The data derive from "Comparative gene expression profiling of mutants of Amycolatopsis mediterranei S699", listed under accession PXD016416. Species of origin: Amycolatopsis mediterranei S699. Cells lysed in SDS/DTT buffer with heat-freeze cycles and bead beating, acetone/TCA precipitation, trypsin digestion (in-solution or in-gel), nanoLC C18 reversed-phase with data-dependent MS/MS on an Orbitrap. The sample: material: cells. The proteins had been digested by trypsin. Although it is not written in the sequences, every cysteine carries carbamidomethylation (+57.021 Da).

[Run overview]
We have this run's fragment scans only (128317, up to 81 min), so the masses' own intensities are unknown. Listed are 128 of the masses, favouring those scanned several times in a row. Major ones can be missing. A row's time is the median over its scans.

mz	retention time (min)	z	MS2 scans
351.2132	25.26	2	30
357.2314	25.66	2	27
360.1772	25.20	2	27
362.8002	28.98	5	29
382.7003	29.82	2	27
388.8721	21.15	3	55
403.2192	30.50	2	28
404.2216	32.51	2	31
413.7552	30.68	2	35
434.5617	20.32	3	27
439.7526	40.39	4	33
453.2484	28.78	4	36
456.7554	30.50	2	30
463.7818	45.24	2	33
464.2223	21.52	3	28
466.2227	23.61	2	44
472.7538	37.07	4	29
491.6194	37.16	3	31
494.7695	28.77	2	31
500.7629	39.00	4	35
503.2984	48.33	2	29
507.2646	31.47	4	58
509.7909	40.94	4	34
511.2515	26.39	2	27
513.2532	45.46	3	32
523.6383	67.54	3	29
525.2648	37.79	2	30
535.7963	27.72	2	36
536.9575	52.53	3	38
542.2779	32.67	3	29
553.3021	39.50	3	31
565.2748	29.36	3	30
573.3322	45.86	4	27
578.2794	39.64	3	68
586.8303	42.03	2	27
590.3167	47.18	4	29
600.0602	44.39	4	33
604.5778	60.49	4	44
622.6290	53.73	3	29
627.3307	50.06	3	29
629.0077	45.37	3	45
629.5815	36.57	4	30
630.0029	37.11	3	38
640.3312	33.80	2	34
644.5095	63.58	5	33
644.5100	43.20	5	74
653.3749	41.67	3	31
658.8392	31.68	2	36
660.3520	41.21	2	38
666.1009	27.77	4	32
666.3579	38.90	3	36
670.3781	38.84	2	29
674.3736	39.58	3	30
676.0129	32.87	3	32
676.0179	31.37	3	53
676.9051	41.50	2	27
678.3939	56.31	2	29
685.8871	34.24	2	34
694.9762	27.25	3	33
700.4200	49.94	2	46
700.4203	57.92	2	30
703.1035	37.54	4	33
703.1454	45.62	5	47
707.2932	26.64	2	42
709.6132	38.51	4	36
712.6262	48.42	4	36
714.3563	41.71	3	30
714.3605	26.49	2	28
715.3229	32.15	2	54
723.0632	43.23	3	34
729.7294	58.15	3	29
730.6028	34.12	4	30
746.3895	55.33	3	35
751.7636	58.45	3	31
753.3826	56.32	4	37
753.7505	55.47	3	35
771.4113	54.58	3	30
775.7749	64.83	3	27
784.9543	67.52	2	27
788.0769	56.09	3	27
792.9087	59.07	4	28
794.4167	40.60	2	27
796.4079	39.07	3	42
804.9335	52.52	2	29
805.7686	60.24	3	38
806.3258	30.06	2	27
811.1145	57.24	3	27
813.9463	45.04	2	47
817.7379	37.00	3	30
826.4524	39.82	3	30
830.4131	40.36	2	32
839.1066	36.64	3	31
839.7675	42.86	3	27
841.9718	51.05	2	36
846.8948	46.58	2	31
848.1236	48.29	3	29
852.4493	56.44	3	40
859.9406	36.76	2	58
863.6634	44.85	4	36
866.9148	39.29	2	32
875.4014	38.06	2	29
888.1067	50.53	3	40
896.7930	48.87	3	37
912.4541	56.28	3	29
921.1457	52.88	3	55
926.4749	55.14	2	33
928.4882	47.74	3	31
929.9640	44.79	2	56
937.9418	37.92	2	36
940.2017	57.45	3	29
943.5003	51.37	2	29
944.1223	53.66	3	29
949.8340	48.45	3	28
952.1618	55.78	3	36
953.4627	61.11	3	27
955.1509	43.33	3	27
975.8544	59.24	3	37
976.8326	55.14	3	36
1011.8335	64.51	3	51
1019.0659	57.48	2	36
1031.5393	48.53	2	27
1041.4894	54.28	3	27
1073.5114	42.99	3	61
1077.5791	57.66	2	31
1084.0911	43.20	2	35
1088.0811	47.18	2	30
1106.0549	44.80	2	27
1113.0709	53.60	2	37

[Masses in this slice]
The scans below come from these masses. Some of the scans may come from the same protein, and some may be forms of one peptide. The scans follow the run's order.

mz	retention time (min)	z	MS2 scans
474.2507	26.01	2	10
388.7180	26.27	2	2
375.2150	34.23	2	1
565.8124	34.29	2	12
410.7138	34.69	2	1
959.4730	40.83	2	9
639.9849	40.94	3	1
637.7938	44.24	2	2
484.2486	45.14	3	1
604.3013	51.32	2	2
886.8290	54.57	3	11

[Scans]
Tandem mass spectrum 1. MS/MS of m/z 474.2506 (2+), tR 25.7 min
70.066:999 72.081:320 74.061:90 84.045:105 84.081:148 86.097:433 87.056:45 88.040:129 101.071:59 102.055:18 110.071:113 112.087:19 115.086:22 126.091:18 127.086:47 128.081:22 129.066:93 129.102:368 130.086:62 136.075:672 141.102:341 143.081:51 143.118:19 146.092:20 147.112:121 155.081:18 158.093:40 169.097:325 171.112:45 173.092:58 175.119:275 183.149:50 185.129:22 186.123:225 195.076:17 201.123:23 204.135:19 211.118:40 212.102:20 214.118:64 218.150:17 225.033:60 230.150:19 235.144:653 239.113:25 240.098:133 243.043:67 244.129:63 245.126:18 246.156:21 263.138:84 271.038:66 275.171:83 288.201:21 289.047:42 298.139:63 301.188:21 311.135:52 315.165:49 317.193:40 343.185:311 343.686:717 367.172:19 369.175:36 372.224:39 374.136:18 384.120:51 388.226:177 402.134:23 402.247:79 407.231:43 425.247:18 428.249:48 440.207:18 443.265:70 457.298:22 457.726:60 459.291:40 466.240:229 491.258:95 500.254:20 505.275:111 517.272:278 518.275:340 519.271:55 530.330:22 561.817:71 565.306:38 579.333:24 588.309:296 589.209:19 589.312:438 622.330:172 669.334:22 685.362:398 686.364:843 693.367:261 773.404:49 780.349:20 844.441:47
Interpretation: YVPAEAAAR 0.99
From: Luciferase-like domain-containing protein (RAM_08170, A0A9R0U6Z2)
Peak identities: 70.066 -> immonium P, 72.081 -> immonium V, 84.045 -> immonium E-18, 102.055 -> immonium E, 112.087 -> immonium R-17, 136.075 -> immonium Y, 158.093 -> y1-17, 175.119 -> y1, 214.118 -> internal-AAA, 235.144 -> a2, 245.126 -> b2-18, 246.156 -> y2, 263.138 -> b2, 298.139 -> internal-PAE, 317.193 -> y3, 343.185 -> y7(2+), 369.175 -> internal-PAEA, 388.226 -> y4, 517.272 -> y5, 588.309 -> y6, 685.362 -> y7
Probable co-eluting peptide: QQAGYNIR/2 at m/z 475.25, with 288.201 -> y2, 402.247 -> y3, 565.306 -> y4, 622.330 -> y5, 693.367 -> y6

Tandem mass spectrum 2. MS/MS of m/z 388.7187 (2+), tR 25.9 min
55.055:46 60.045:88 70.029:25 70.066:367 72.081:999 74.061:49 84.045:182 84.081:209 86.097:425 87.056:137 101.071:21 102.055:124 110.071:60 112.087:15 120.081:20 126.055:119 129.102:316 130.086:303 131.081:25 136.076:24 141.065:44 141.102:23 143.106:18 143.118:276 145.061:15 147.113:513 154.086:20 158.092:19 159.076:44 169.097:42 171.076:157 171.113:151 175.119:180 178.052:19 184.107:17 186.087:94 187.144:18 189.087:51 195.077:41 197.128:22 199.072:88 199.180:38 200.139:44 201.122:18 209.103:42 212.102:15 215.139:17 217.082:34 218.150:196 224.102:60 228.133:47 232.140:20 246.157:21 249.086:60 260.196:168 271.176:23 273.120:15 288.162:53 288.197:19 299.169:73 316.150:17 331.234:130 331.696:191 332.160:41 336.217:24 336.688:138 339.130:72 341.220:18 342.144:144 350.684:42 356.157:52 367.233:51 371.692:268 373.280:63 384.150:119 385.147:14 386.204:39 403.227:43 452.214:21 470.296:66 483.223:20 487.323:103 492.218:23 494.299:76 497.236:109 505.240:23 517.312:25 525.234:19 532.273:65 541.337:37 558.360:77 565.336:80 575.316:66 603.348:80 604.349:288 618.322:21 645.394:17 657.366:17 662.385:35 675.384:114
Interpretation: NPAYLAK 0.95
From: Luciferase-like domain-containing protein (RAM_08170, A0A9R0U6Z2)
Peak identities: 70.066 -> immonium P, 84.081 -> immonium K-17, 86.097 -> immonium L/I, 87.056 -> a1, 129.102 -> y1-18, 130.086 -> y1-17, 136.076 -> immonium Y, 147.113 -> y1, 184.107 -> a2, 195.077 -> b2-17, 200.139 -> y2-18, 201.122 -> y2-17, 212.102 -> b2, 218.150 -> y2, 331.234 -> y3, 331.696 -> y6(2+), 332.160 -> internal-PAY, 494.299 -> y4, 565.336 -> y5, 662.385 -> y6
Probable co-eluting peptide: ESANLIK/2 at m/z 387.72, with 217.082 -> b2, 260.196 -> y2, 373.280 -> y3, 487.323 -> y4, 558.360 -> y5, 645.394 -> y6

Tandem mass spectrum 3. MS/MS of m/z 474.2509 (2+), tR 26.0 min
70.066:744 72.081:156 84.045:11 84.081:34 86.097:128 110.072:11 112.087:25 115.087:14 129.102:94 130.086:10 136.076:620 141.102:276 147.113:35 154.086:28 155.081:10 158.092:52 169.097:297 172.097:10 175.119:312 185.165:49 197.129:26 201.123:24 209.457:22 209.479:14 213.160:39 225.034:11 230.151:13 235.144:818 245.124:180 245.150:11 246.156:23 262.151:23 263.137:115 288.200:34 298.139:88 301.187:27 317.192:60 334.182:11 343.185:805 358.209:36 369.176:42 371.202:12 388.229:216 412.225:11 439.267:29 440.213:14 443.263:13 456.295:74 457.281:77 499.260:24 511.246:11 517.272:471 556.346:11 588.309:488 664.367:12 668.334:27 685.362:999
The same precursor as scan 1 and at about the same time. The peaks in common include scan 1's y1, y2, y3, y4, y5, y6, y7 and y7(2+).
Interpretation: YVPAEAAAR 0.99
From: Luciferase-like domain-containing protein (RAM_08170, A0A9R0U6Z2)
Peak identities: 70.066 -> immonium P, 72.081 -> immonium V, 84.045 -> immonium E-18, 112.087 -> immonium R-17, 136.076 -> immonium Y, 141.102 -> internal-PA-28, 158.092 -> y1-17, 169.097 -> internal-PA, 175.119 -> y1, 197.129 -> internal-VP, 235.144 -> a2, 246.156 -> y2, 263.137 -> b2, 298.139 -> internal-PAE, 317.192 -> y3, 334.182 -> y7-18(2+), 343.185 -> y7(2+), 369.176 -> internal-PAEA, 371.202 -> y4-17, 388.229 -> y4, 440.213 -> internal-PAEAA, 499.260 -> y5-18, 517.272 -> y5, 588.309 -> y6, 668.334 -> y7-17, 685.362 -> y7

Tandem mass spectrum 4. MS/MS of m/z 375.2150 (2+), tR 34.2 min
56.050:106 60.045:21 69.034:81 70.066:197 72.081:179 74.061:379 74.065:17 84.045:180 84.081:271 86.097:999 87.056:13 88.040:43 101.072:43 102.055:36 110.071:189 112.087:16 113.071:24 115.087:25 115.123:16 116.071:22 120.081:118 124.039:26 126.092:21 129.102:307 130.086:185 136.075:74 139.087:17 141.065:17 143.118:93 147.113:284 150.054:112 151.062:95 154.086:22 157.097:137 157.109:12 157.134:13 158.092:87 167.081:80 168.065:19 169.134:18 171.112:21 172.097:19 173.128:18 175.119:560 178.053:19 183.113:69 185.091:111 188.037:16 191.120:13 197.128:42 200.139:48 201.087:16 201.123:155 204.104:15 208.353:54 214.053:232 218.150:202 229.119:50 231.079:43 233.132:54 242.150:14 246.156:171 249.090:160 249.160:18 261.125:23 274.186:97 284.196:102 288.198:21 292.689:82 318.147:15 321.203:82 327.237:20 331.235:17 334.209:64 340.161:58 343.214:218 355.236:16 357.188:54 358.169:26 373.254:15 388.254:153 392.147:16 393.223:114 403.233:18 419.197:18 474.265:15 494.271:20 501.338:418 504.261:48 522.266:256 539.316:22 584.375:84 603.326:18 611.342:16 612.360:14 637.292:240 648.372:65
Interpretation: TM(ox)LGLAK 0.99
From: Luciferase-like domain-containing protein (RAM_08170, A0A9R0U6Z2)
Peak identities: 74.061 -> a1, 84.081 -> immonium K-17, 86.097 -> immonium L/I, 129.102 -> y1-18, 130.086 -> y1-17, 147.113 -> y1, 185.091 -> b2-64, 200.139 -> y2-18, 201.123 -> y2-17, 218.150 -> y2, 231.079 -> b2-18, 242.150 -> internal-GLA, 249.090 -> b2, 284.196 -> internal-LGL, 318.147 -> internal-M(ox)LG, 331.235 -> y3, 343.214 -> parent-64(2+), 355.236 -> internal-LGLA, 388.254 -> y4, 419.197 -> b4, 501.338 -> y5, 539.316 -> b6-64, 584.375 -> y6-64, 603.326 -> b6, 648.372 -> y6

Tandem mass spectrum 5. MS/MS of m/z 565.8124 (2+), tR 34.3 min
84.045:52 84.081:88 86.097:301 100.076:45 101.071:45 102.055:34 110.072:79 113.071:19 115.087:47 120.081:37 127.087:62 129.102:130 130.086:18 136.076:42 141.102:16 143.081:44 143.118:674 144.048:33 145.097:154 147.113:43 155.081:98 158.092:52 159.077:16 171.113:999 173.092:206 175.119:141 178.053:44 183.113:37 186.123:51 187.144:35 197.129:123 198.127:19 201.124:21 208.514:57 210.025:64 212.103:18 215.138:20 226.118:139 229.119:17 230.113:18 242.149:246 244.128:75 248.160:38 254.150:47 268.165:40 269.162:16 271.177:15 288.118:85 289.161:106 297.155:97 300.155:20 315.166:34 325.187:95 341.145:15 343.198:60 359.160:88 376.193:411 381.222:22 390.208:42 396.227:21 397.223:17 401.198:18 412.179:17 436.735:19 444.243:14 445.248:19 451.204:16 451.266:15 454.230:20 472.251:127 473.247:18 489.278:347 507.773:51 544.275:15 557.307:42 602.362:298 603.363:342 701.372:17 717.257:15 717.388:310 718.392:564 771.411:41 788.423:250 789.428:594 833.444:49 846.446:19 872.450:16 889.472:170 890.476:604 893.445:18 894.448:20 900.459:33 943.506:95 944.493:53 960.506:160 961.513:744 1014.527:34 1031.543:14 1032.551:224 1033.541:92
Interpretation: VAATADLISGGR 0.99
From: Luciferase-like domain-containing protein (RAM_08170, A0A9R0U6Z2)
Peak identities: 86.097 -> immonium L/I, 115.087 -> internal-AA-28, 143.081 -> internal-AA, 143.118 -> a2, 145.097 -> internal-AT-28, 155.081 -> internal-AT-18, 158.092 -> y1-17, 171.113 -> b2, 173.092 -> internal-AT, 175.119 -> y1, 183.113 -> internal-IS-18, 201.124 -> internal-IS, 226.118 -> internal-AAT-18, 229.119 -> internal-DL, 242.149 -> b3, 244.128 -> internal-AAT, 288.118 -> internal-TAD, 289.161 -> y3, 300.155 -> internal-ADL, 315.166 -> internal-AATA, 325.187 -> b4-18, 343.198 -> b4, 376.193 -> y4, 396.227 -> b5-18, 472.251 -> y5-17, 489.278 -> y5, 602.362 -> y6, 717.388 -> y7, 788.423 -> y8, 872.450 -> y9-17, 889.472 -> y9, 960.506 -> y10, 1014.527 -> y11-17, 1031.543 -> y11

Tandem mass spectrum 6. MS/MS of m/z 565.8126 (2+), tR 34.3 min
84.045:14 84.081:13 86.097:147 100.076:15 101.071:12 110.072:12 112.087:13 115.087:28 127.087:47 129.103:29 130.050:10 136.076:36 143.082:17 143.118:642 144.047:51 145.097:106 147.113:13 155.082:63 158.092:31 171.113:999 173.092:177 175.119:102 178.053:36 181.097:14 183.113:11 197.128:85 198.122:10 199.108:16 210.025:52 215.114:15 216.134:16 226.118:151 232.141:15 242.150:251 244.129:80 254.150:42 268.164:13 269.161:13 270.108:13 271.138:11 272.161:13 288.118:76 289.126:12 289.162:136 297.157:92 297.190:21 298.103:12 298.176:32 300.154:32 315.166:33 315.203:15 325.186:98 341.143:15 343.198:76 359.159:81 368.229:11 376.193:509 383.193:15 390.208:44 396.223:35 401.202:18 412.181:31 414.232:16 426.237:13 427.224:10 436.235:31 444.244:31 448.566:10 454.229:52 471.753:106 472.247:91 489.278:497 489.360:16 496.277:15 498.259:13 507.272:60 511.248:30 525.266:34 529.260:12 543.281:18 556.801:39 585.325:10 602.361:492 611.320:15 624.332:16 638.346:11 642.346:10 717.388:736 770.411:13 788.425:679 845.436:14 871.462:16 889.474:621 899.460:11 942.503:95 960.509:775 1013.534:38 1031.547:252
The same precursor as scan 5 and at about the same time. The peaks in common include that scan's y4, y5, y6, y7, y8, y9, y10 and y11.
Interpretation: VAATADLISGGR 0.99
From: Luciferase-like domain-containing protein (RAM_08170, A0A9R0U6Z2)
Peak identities: 86.097 -> immonium L/I, 112.087 -> immonium R-17, 115.087 -> internal-AA-28, 143.082 -> internal-AA, 143.118 -> a2, 145.097 -> internal-AT-28, 155.082 -> internal-AT-18, 158.092 -> y1-17, 171.113 -> b2, 173.092 -> internal-AT, 175.119 -> y1, 215.114 -> y2-17, 226.118 -> internal-AAT-18, 232.141 -> y2, 242.150 -> b3, 244.129 -> internal-AAT, 270.108 -> internal-TAD-18, 288.118 -> internal-TAD, 289.162 -> y3, 300.154 -> internal-ADL, 315.166 -> internal-AATA, 315.203 -> a4, 325.186 -> b4-18, 343.198 -> b4, 376.193 -> y4, 396.223 -> b5-18, 401.202 -> internal-TADL, 414.232 -> b5, 436.235 -> y9-18(2+), 471.753 -> y10-18(2+), 472.247 -> y5-17, 489.278 -> y5, 507.272 -> y11-18(2+), 511.248 -> b6-18, 529.260 -> b6, 556.801 -> parent-18(2+), 602.361 -> y6, 624.332 -> b7-18, 642.346 -> b7, 717.388 -> y7, 770.411 -> y8-18, 788.425 -> y8, 871.462 -> y9-18, 889.474 -> y9, 942.503 -> y10-18, 960.509 -> y10, 1013.534 -> y11-18, 1031.547 -> y11

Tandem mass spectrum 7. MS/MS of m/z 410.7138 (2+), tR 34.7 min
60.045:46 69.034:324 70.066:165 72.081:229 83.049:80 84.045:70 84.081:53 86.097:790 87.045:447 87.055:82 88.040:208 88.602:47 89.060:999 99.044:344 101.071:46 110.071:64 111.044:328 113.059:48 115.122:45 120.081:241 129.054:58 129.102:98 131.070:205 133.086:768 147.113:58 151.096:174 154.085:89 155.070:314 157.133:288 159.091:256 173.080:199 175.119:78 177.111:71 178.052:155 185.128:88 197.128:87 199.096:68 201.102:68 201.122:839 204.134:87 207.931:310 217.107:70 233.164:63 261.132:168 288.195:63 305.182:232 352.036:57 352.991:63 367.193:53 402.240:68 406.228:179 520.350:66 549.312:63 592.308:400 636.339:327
Interpretation: DLWTTGK 0.85
From: Luciferase-like domain-containing protein (RAM_08170, A0A9R0U6Z2)
Peak identities: 84.081 -> immonium K-17, 86.097 -> immonium L/I, 88.040 -> a1, 129.102 -> y1-18, 147.113 -> y1, 159.091 -> immonium W, 201.122 -> a2, 204.134 -> y2, 305.182 -> y3, 406.228 -> y4, 592.308 -> y5

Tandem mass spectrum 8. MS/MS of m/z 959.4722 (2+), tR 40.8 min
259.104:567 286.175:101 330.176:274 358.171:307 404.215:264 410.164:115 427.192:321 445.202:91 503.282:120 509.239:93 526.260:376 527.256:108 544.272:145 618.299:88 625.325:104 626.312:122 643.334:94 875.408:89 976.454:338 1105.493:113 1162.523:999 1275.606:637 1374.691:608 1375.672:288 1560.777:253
Interpretation: SGNVSVVLGETEQDVQEK 0.99
From: Luciferase-like domain-containing protein (RAM_08170, A0A9R0U6Z2)
Peak identities: 259.104 -> b3, 286.175 -> internal-VSV, 330.176 -> a4, 358.171 -> b4, 404.215 -> y3, 427.192 -> b5-18, 445.202 -> b5, 503.282 -> y4, 526.260 -> b6-18, 544.272 -> b6, 618.299 -> y5, 625.325 -> b7-18, 626.312 -> b7-17, 643.334 -> b7, 875.408 -> y7, 976.454 -> y8, 1105.493 -> y9, 1162.523 -> y10, 1275.606 -> y11, 1374.691 -> y12, 1560.777 -> y14

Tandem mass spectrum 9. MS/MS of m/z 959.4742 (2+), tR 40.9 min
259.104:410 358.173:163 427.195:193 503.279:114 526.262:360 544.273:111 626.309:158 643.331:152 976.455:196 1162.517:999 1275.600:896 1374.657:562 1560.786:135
Same precursor as scan 8 and at about the same time. Shared peaks include that scan's b4, b6, b7, y4, y8, y10, y11 and y14.
Interpretation: SGNVSVVLGETEQDVQEK 0.90
From: Luciferase-like domain-containing protein (RAM_08170, A0A9R0U6Z2)
Peak identities: 259.104 -> b3, 358.173 -> b4, 427.195 -> b5-18, 503.279 -> y4, 526.262 -> b6-18, 544.273 -> b6, 626.309 -> b7-17, 643.331 -> b7, 976.455 -> y8, 1162.517 -> y10, 1275.600 -> y11, 1374.657 -> y12, 1560.786 -> y14

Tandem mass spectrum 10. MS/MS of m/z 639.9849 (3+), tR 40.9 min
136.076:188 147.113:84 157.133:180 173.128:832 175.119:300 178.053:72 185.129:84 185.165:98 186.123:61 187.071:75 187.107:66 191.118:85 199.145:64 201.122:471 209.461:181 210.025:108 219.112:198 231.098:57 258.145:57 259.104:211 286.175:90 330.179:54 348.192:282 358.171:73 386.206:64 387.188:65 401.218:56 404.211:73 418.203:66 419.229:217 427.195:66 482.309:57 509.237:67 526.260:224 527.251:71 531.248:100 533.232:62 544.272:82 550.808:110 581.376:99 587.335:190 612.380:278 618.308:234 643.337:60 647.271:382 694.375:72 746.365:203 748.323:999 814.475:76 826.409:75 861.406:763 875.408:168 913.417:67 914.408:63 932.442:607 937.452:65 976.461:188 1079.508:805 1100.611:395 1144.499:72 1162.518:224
The same neutral mass as scan 9, at another charge and at about the same time. The peaks in common include that scan's b3, b4, b6, b7, y8 and y10.
Interpretation: SGNVSVVLGETEQDVQEK 0.99
From: Luciferase-like domain-containing protein (RAM_08170, A0A9R0U6Z2)
Peak identities: 147.113 -> y1, 258.145 -> y2-18, 259.104 -> b3, 330.179 -> a4, 358.171 -> b4, 386.206 -> y3-18, 387.188 -> y3-17, 404.211 -> y3, 427.195 -> b5-18, 526.260 -> b6-18, 527.251 -> b6-17, 544.272 -> b6, 618.308 -> y5, 643.337 -> b7, 746.365 -> y6, 875.408 -> y7, 976.461 -> y8, 1144.499 -> y10-18, 1162.518 -> y10
Probable co-eluting peptide: SIFALTNDQDR/2 at m/z 640.32, with 175.119 -> y1, 201.122 -> b2, 348.192 -> b3, 418.203 -> y3, 419.229 -> b4, 533.232 -> y4, 647.271 -> y5, 748.323 -> y6, 861.406 -> y7, 932.442 -> y8, 1079.508 -> y9

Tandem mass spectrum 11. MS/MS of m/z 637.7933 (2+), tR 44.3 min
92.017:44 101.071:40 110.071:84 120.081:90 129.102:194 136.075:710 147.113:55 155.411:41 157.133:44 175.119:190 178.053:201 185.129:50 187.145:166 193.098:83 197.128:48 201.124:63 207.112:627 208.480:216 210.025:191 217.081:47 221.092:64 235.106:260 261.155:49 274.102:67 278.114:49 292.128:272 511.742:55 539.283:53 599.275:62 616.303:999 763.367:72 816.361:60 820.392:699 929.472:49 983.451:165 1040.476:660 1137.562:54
Interpretation: AYGYGFPSAGER 0.99
From: Luciferase-like domain-containing protein (RAM_08170, A0A9R0U6Z2)
Peak identities: 120.081 -> immonium F, 136.075 -> immonium Y, 175.119 -> y1, 193.098 -> internal-YG-28, 207.112 -> a2, 221.092 -> internal-YG, 235.106 -> b2, 278.114 -> internal-GYG, 292.128 -> b3, 511.742 -> y10-18(2+), 599.275 -> y6-17, 616.303 -> y6, 763.367 -> y7, 820.392 -> y8, 983.451 -> y9, 1040.476 -> y10

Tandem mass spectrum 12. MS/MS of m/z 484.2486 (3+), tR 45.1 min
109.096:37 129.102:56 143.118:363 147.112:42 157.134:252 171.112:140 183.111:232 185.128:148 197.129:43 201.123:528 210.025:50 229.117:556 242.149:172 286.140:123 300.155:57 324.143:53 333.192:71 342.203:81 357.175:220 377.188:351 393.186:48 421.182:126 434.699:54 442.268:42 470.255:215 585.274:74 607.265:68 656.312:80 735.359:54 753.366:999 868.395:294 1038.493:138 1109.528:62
Interpretation: LDLAGIDPADHWK 0.99
From: Luciferase-like domain-containing protein (RAM_08170, A0A9R0U6Z2)
Peak identities: 129.102 -> y1-18, 143.118 -> internal-GI-28, 147.112 -> y1, 157.134 -> internal-LA-28, 171.112 -> internal-GI, 185.128 -> internal-LA, 201.123 -> a2, 229.117 -> b2, 242.149 -> internal-LAG, 286.140 -> internal-GID, 300.155 -> internal-DLA, 324.143 -> internal-HW, 333.192 -> y2, 342.203 -> b3, 357.175 -> internal-DLAG, 377.188 -> y6(2+), 421.182 -> internal-PADH, 434.699 -> y7(2+), 442.268 -> a5, 470.255 -> b5, 585.274 -> y4, 607.265 -> internal-PADHW, 656.312 -> y5, 735.359 -> y6-18, 753.366 -> y6, 868.395 -> y7, 1038.493 -> y9, 1109.528 -> y10

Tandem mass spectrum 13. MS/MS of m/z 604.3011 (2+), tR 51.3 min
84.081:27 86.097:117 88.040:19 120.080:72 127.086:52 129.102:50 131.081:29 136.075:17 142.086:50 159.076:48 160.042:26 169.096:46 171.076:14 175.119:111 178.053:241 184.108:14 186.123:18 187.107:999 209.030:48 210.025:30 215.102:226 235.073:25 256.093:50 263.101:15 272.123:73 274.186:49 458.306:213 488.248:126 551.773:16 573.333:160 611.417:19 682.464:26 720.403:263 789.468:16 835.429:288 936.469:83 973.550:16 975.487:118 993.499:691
Interpretation: DVGTDFDAIVR 0.99
From: Luciferase-like domain-containing protein (RAM_08170, A0A9R0U6Z2)
Peak identities: 86.097 -> immonium L/I, 88.040 -> a1, 120.080 -> immonium F, 131.081 -> internal-GT-28, 159.076 -> internal-GT, 175.119 -> y1, 187.107 -> a2, 215.102 -> b2, 263.101 -> internal-DF, 272.123 -> b3, 274.186 -> y2, 458.306 -> y4, 488.248 -> y9-18(2+), 573.333 -> y5, 720.403 -> y6, 835.429 -> y7, 936.469 -> y8, 975.487 -> y9-18, 993.499 -> y9

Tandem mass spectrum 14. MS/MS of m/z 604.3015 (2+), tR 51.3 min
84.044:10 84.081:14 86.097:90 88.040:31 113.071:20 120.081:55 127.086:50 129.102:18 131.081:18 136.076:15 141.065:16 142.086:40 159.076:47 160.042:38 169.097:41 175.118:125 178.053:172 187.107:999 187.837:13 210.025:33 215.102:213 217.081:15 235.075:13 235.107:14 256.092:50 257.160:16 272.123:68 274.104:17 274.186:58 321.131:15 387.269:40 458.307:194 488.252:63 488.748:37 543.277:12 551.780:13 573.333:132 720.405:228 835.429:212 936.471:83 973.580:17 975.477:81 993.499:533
The same precursor as scan 13 and at about the same time. The peaks in common include that scan's y1, y2, y4, y5, y6, y7, y8 and y9.
Interpretation: DVGTDFDAIVR 0.99
From: Luciferase-like domain-containing protein (RAM_08170, A0A9R0U6Z2)
Peak identities: 86.097 -> immonium L/I, 88.040 -> a1, 120.081 -> immonium F, 131.081 -> internal-GT-28, 141.065 -> internal-GT-18, 159.076 -> internal-GT, 175.118 -> y1, 187.107 -> a2, 215.102 -> b2, 217.081 -> internal-TD, 256.092 -> internal-GTD-18, 257.160 -> y2-17, 272.123 -> b3, 274.104 -> internal-GTD, 274.186 -> y2, 387.269 -> y3, 458.307 -> y4, 573.333 -> y5, 720.405 -> y6, 835.429 -> y7, 936.471 -> y8, 993.499 -> y9

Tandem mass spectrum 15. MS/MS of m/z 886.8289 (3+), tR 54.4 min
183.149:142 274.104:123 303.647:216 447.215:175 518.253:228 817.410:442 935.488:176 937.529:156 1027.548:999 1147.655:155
Interpretation: TDGAILRPLPLQEGGLPLWIAGGGEK 0.60
From: Luciferase-like domain-containing protein (RAM_08170, A0A9R0U6Z2), if the peptide is right
Peak identities: 274.104 -> b3, 447.215 -> y5, 518.253 -> y6, 817.410 -> y8, 937.529 -> b9, 1027.548 -> y10

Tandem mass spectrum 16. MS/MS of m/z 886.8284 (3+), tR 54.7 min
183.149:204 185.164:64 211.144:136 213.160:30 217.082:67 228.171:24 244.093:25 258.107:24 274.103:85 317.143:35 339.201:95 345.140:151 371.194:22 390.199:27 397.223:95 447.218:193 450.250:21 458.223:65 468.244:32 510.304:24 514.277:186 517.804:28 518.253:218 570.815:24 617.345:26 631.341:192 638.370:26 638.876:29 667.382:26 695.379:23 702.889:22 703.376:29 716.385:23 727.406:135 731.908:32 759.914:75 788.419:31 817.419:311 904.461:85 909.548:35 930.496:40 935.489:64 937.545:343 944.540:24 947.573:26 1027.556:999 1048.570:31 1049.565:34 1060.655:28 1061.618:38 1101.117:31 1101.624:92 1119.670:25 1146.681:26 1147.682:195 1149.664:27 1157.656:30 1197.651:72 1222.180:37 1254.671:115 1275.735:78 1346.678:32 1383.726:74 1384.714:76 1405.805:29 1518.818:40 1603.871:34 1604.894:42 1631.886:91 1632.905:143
Interpretation: TDGAILRPLPLQEGGLPLWIAGGGEK 0.99
From: Luciferase-like domain-containing protein (RAM_08170, A0A9R0U6Z2)
Peak identities: 183.149 -> internal-PL-28, 211.144 -> internal-PL, 217.082 -> b2, 244.093 -> internal-DGA, 258.107 -> internal-QE, 274.103 -> b3, 317.143 -> a4, 345.140 -> b4, 371.194 -> internal-LQE, 390.199 -> y4, 397.223 -> internal-PLW, 447.218 -> y5, 458.223 -> b5, 468.244 -> internal-PLQE, 510.304 -> internal-LPLW, 514.277 -> y10(2+), 517.804 -> b10(2+), 518.253 -> y6, 570.815 -> y11(2+), 631.341 -> y7, 638.370 -> b12(2+), 638.876 -> b12(2+) iso1, 702.889 -> b13(2+), 727.406 -> b7, 759.914 -> b15(2+), 817.419 -> y8, 909.548 -> a9, 930.496 -> y9, 937.545 -> b9, 1027.556 -> y10, 1101.117 -> y21(2+), 1147.682 -> b11, 1157.656 -> y22(2+), 1197.651 -> y12, 1254.671 -> y13, 1275.735 -> b12, 1383.726 -> y14, 1518.818 -> b15, 1631.886 -> b16
Probable co-eluting peptide: IAGPSSLVIFGVTGDLAR/2 at m/z 887.00, with 339.201 -> b4, 788.419 -> y8, 935.489 -> y9, 1048.570 -> y10

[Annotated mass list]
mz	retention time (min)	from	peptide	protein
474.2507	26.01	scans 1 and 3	YVPAEAAAR	Luciferase-like domain-containing protein (A0A9R0U6Z2)
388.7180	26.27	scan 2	NPAYLAK	Luciferase-like domain-containing protein (A0A9R0U6Z2)
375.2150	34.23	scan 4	TM(ox)LGLAK	Luciferase-like domain-containing protein (A0A9R0U6Z2)
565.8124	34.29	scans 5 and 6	VAATADLISGGR	Luciferase-like domain-containing protein (A0A9R0U6Z2)
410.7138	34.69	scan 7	DLWTTGK	Luciferase-like domain-containing protein (A0A9R0U6Z2)
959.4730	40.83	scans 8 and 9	SGNVSVVLGETEQDVQEK	Luciferase-like domain-containing protein (A0A9R0U6Z2)
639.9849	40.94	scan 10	SGNVSVVLGETEQDVQEK	Luciferase-like domain-containing protein (A0A9R0U6Z2)
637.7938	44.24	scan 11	AYGYGFPSAGER	Luciferase-like domain-containing protein (A0A9R0U6Z2)
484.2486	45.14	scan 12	LDLAGIDPADHWK	Luciferase-like domain-containing protein (A0A9R0U6Z2)
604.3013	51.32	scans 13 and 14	DVGTDFDAIVR	Luciferase-like domain-containing protein (A0A9R0U6Z2)
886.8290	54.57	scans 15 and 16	TDGAILRPLPLQEGGLPLWIAGGGEK	Luciferase-like domain-containing protein (A0A9R0U6Z2)

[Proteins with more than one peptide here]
- Scans 1, 2, 3, 4, 5, 6, 7, 8, 9, 10, 11, 12, 13, 14 and 16: 10 peptides of Luciferase-like domain-containing protein (RAM_08170, A0A9R0U6Z2). These scans cover residues 13-32, 89-107, 123-134, 147-153, 163-188, 223-251 and 262-270 of its 329 residues. Scan 15 may belong here too.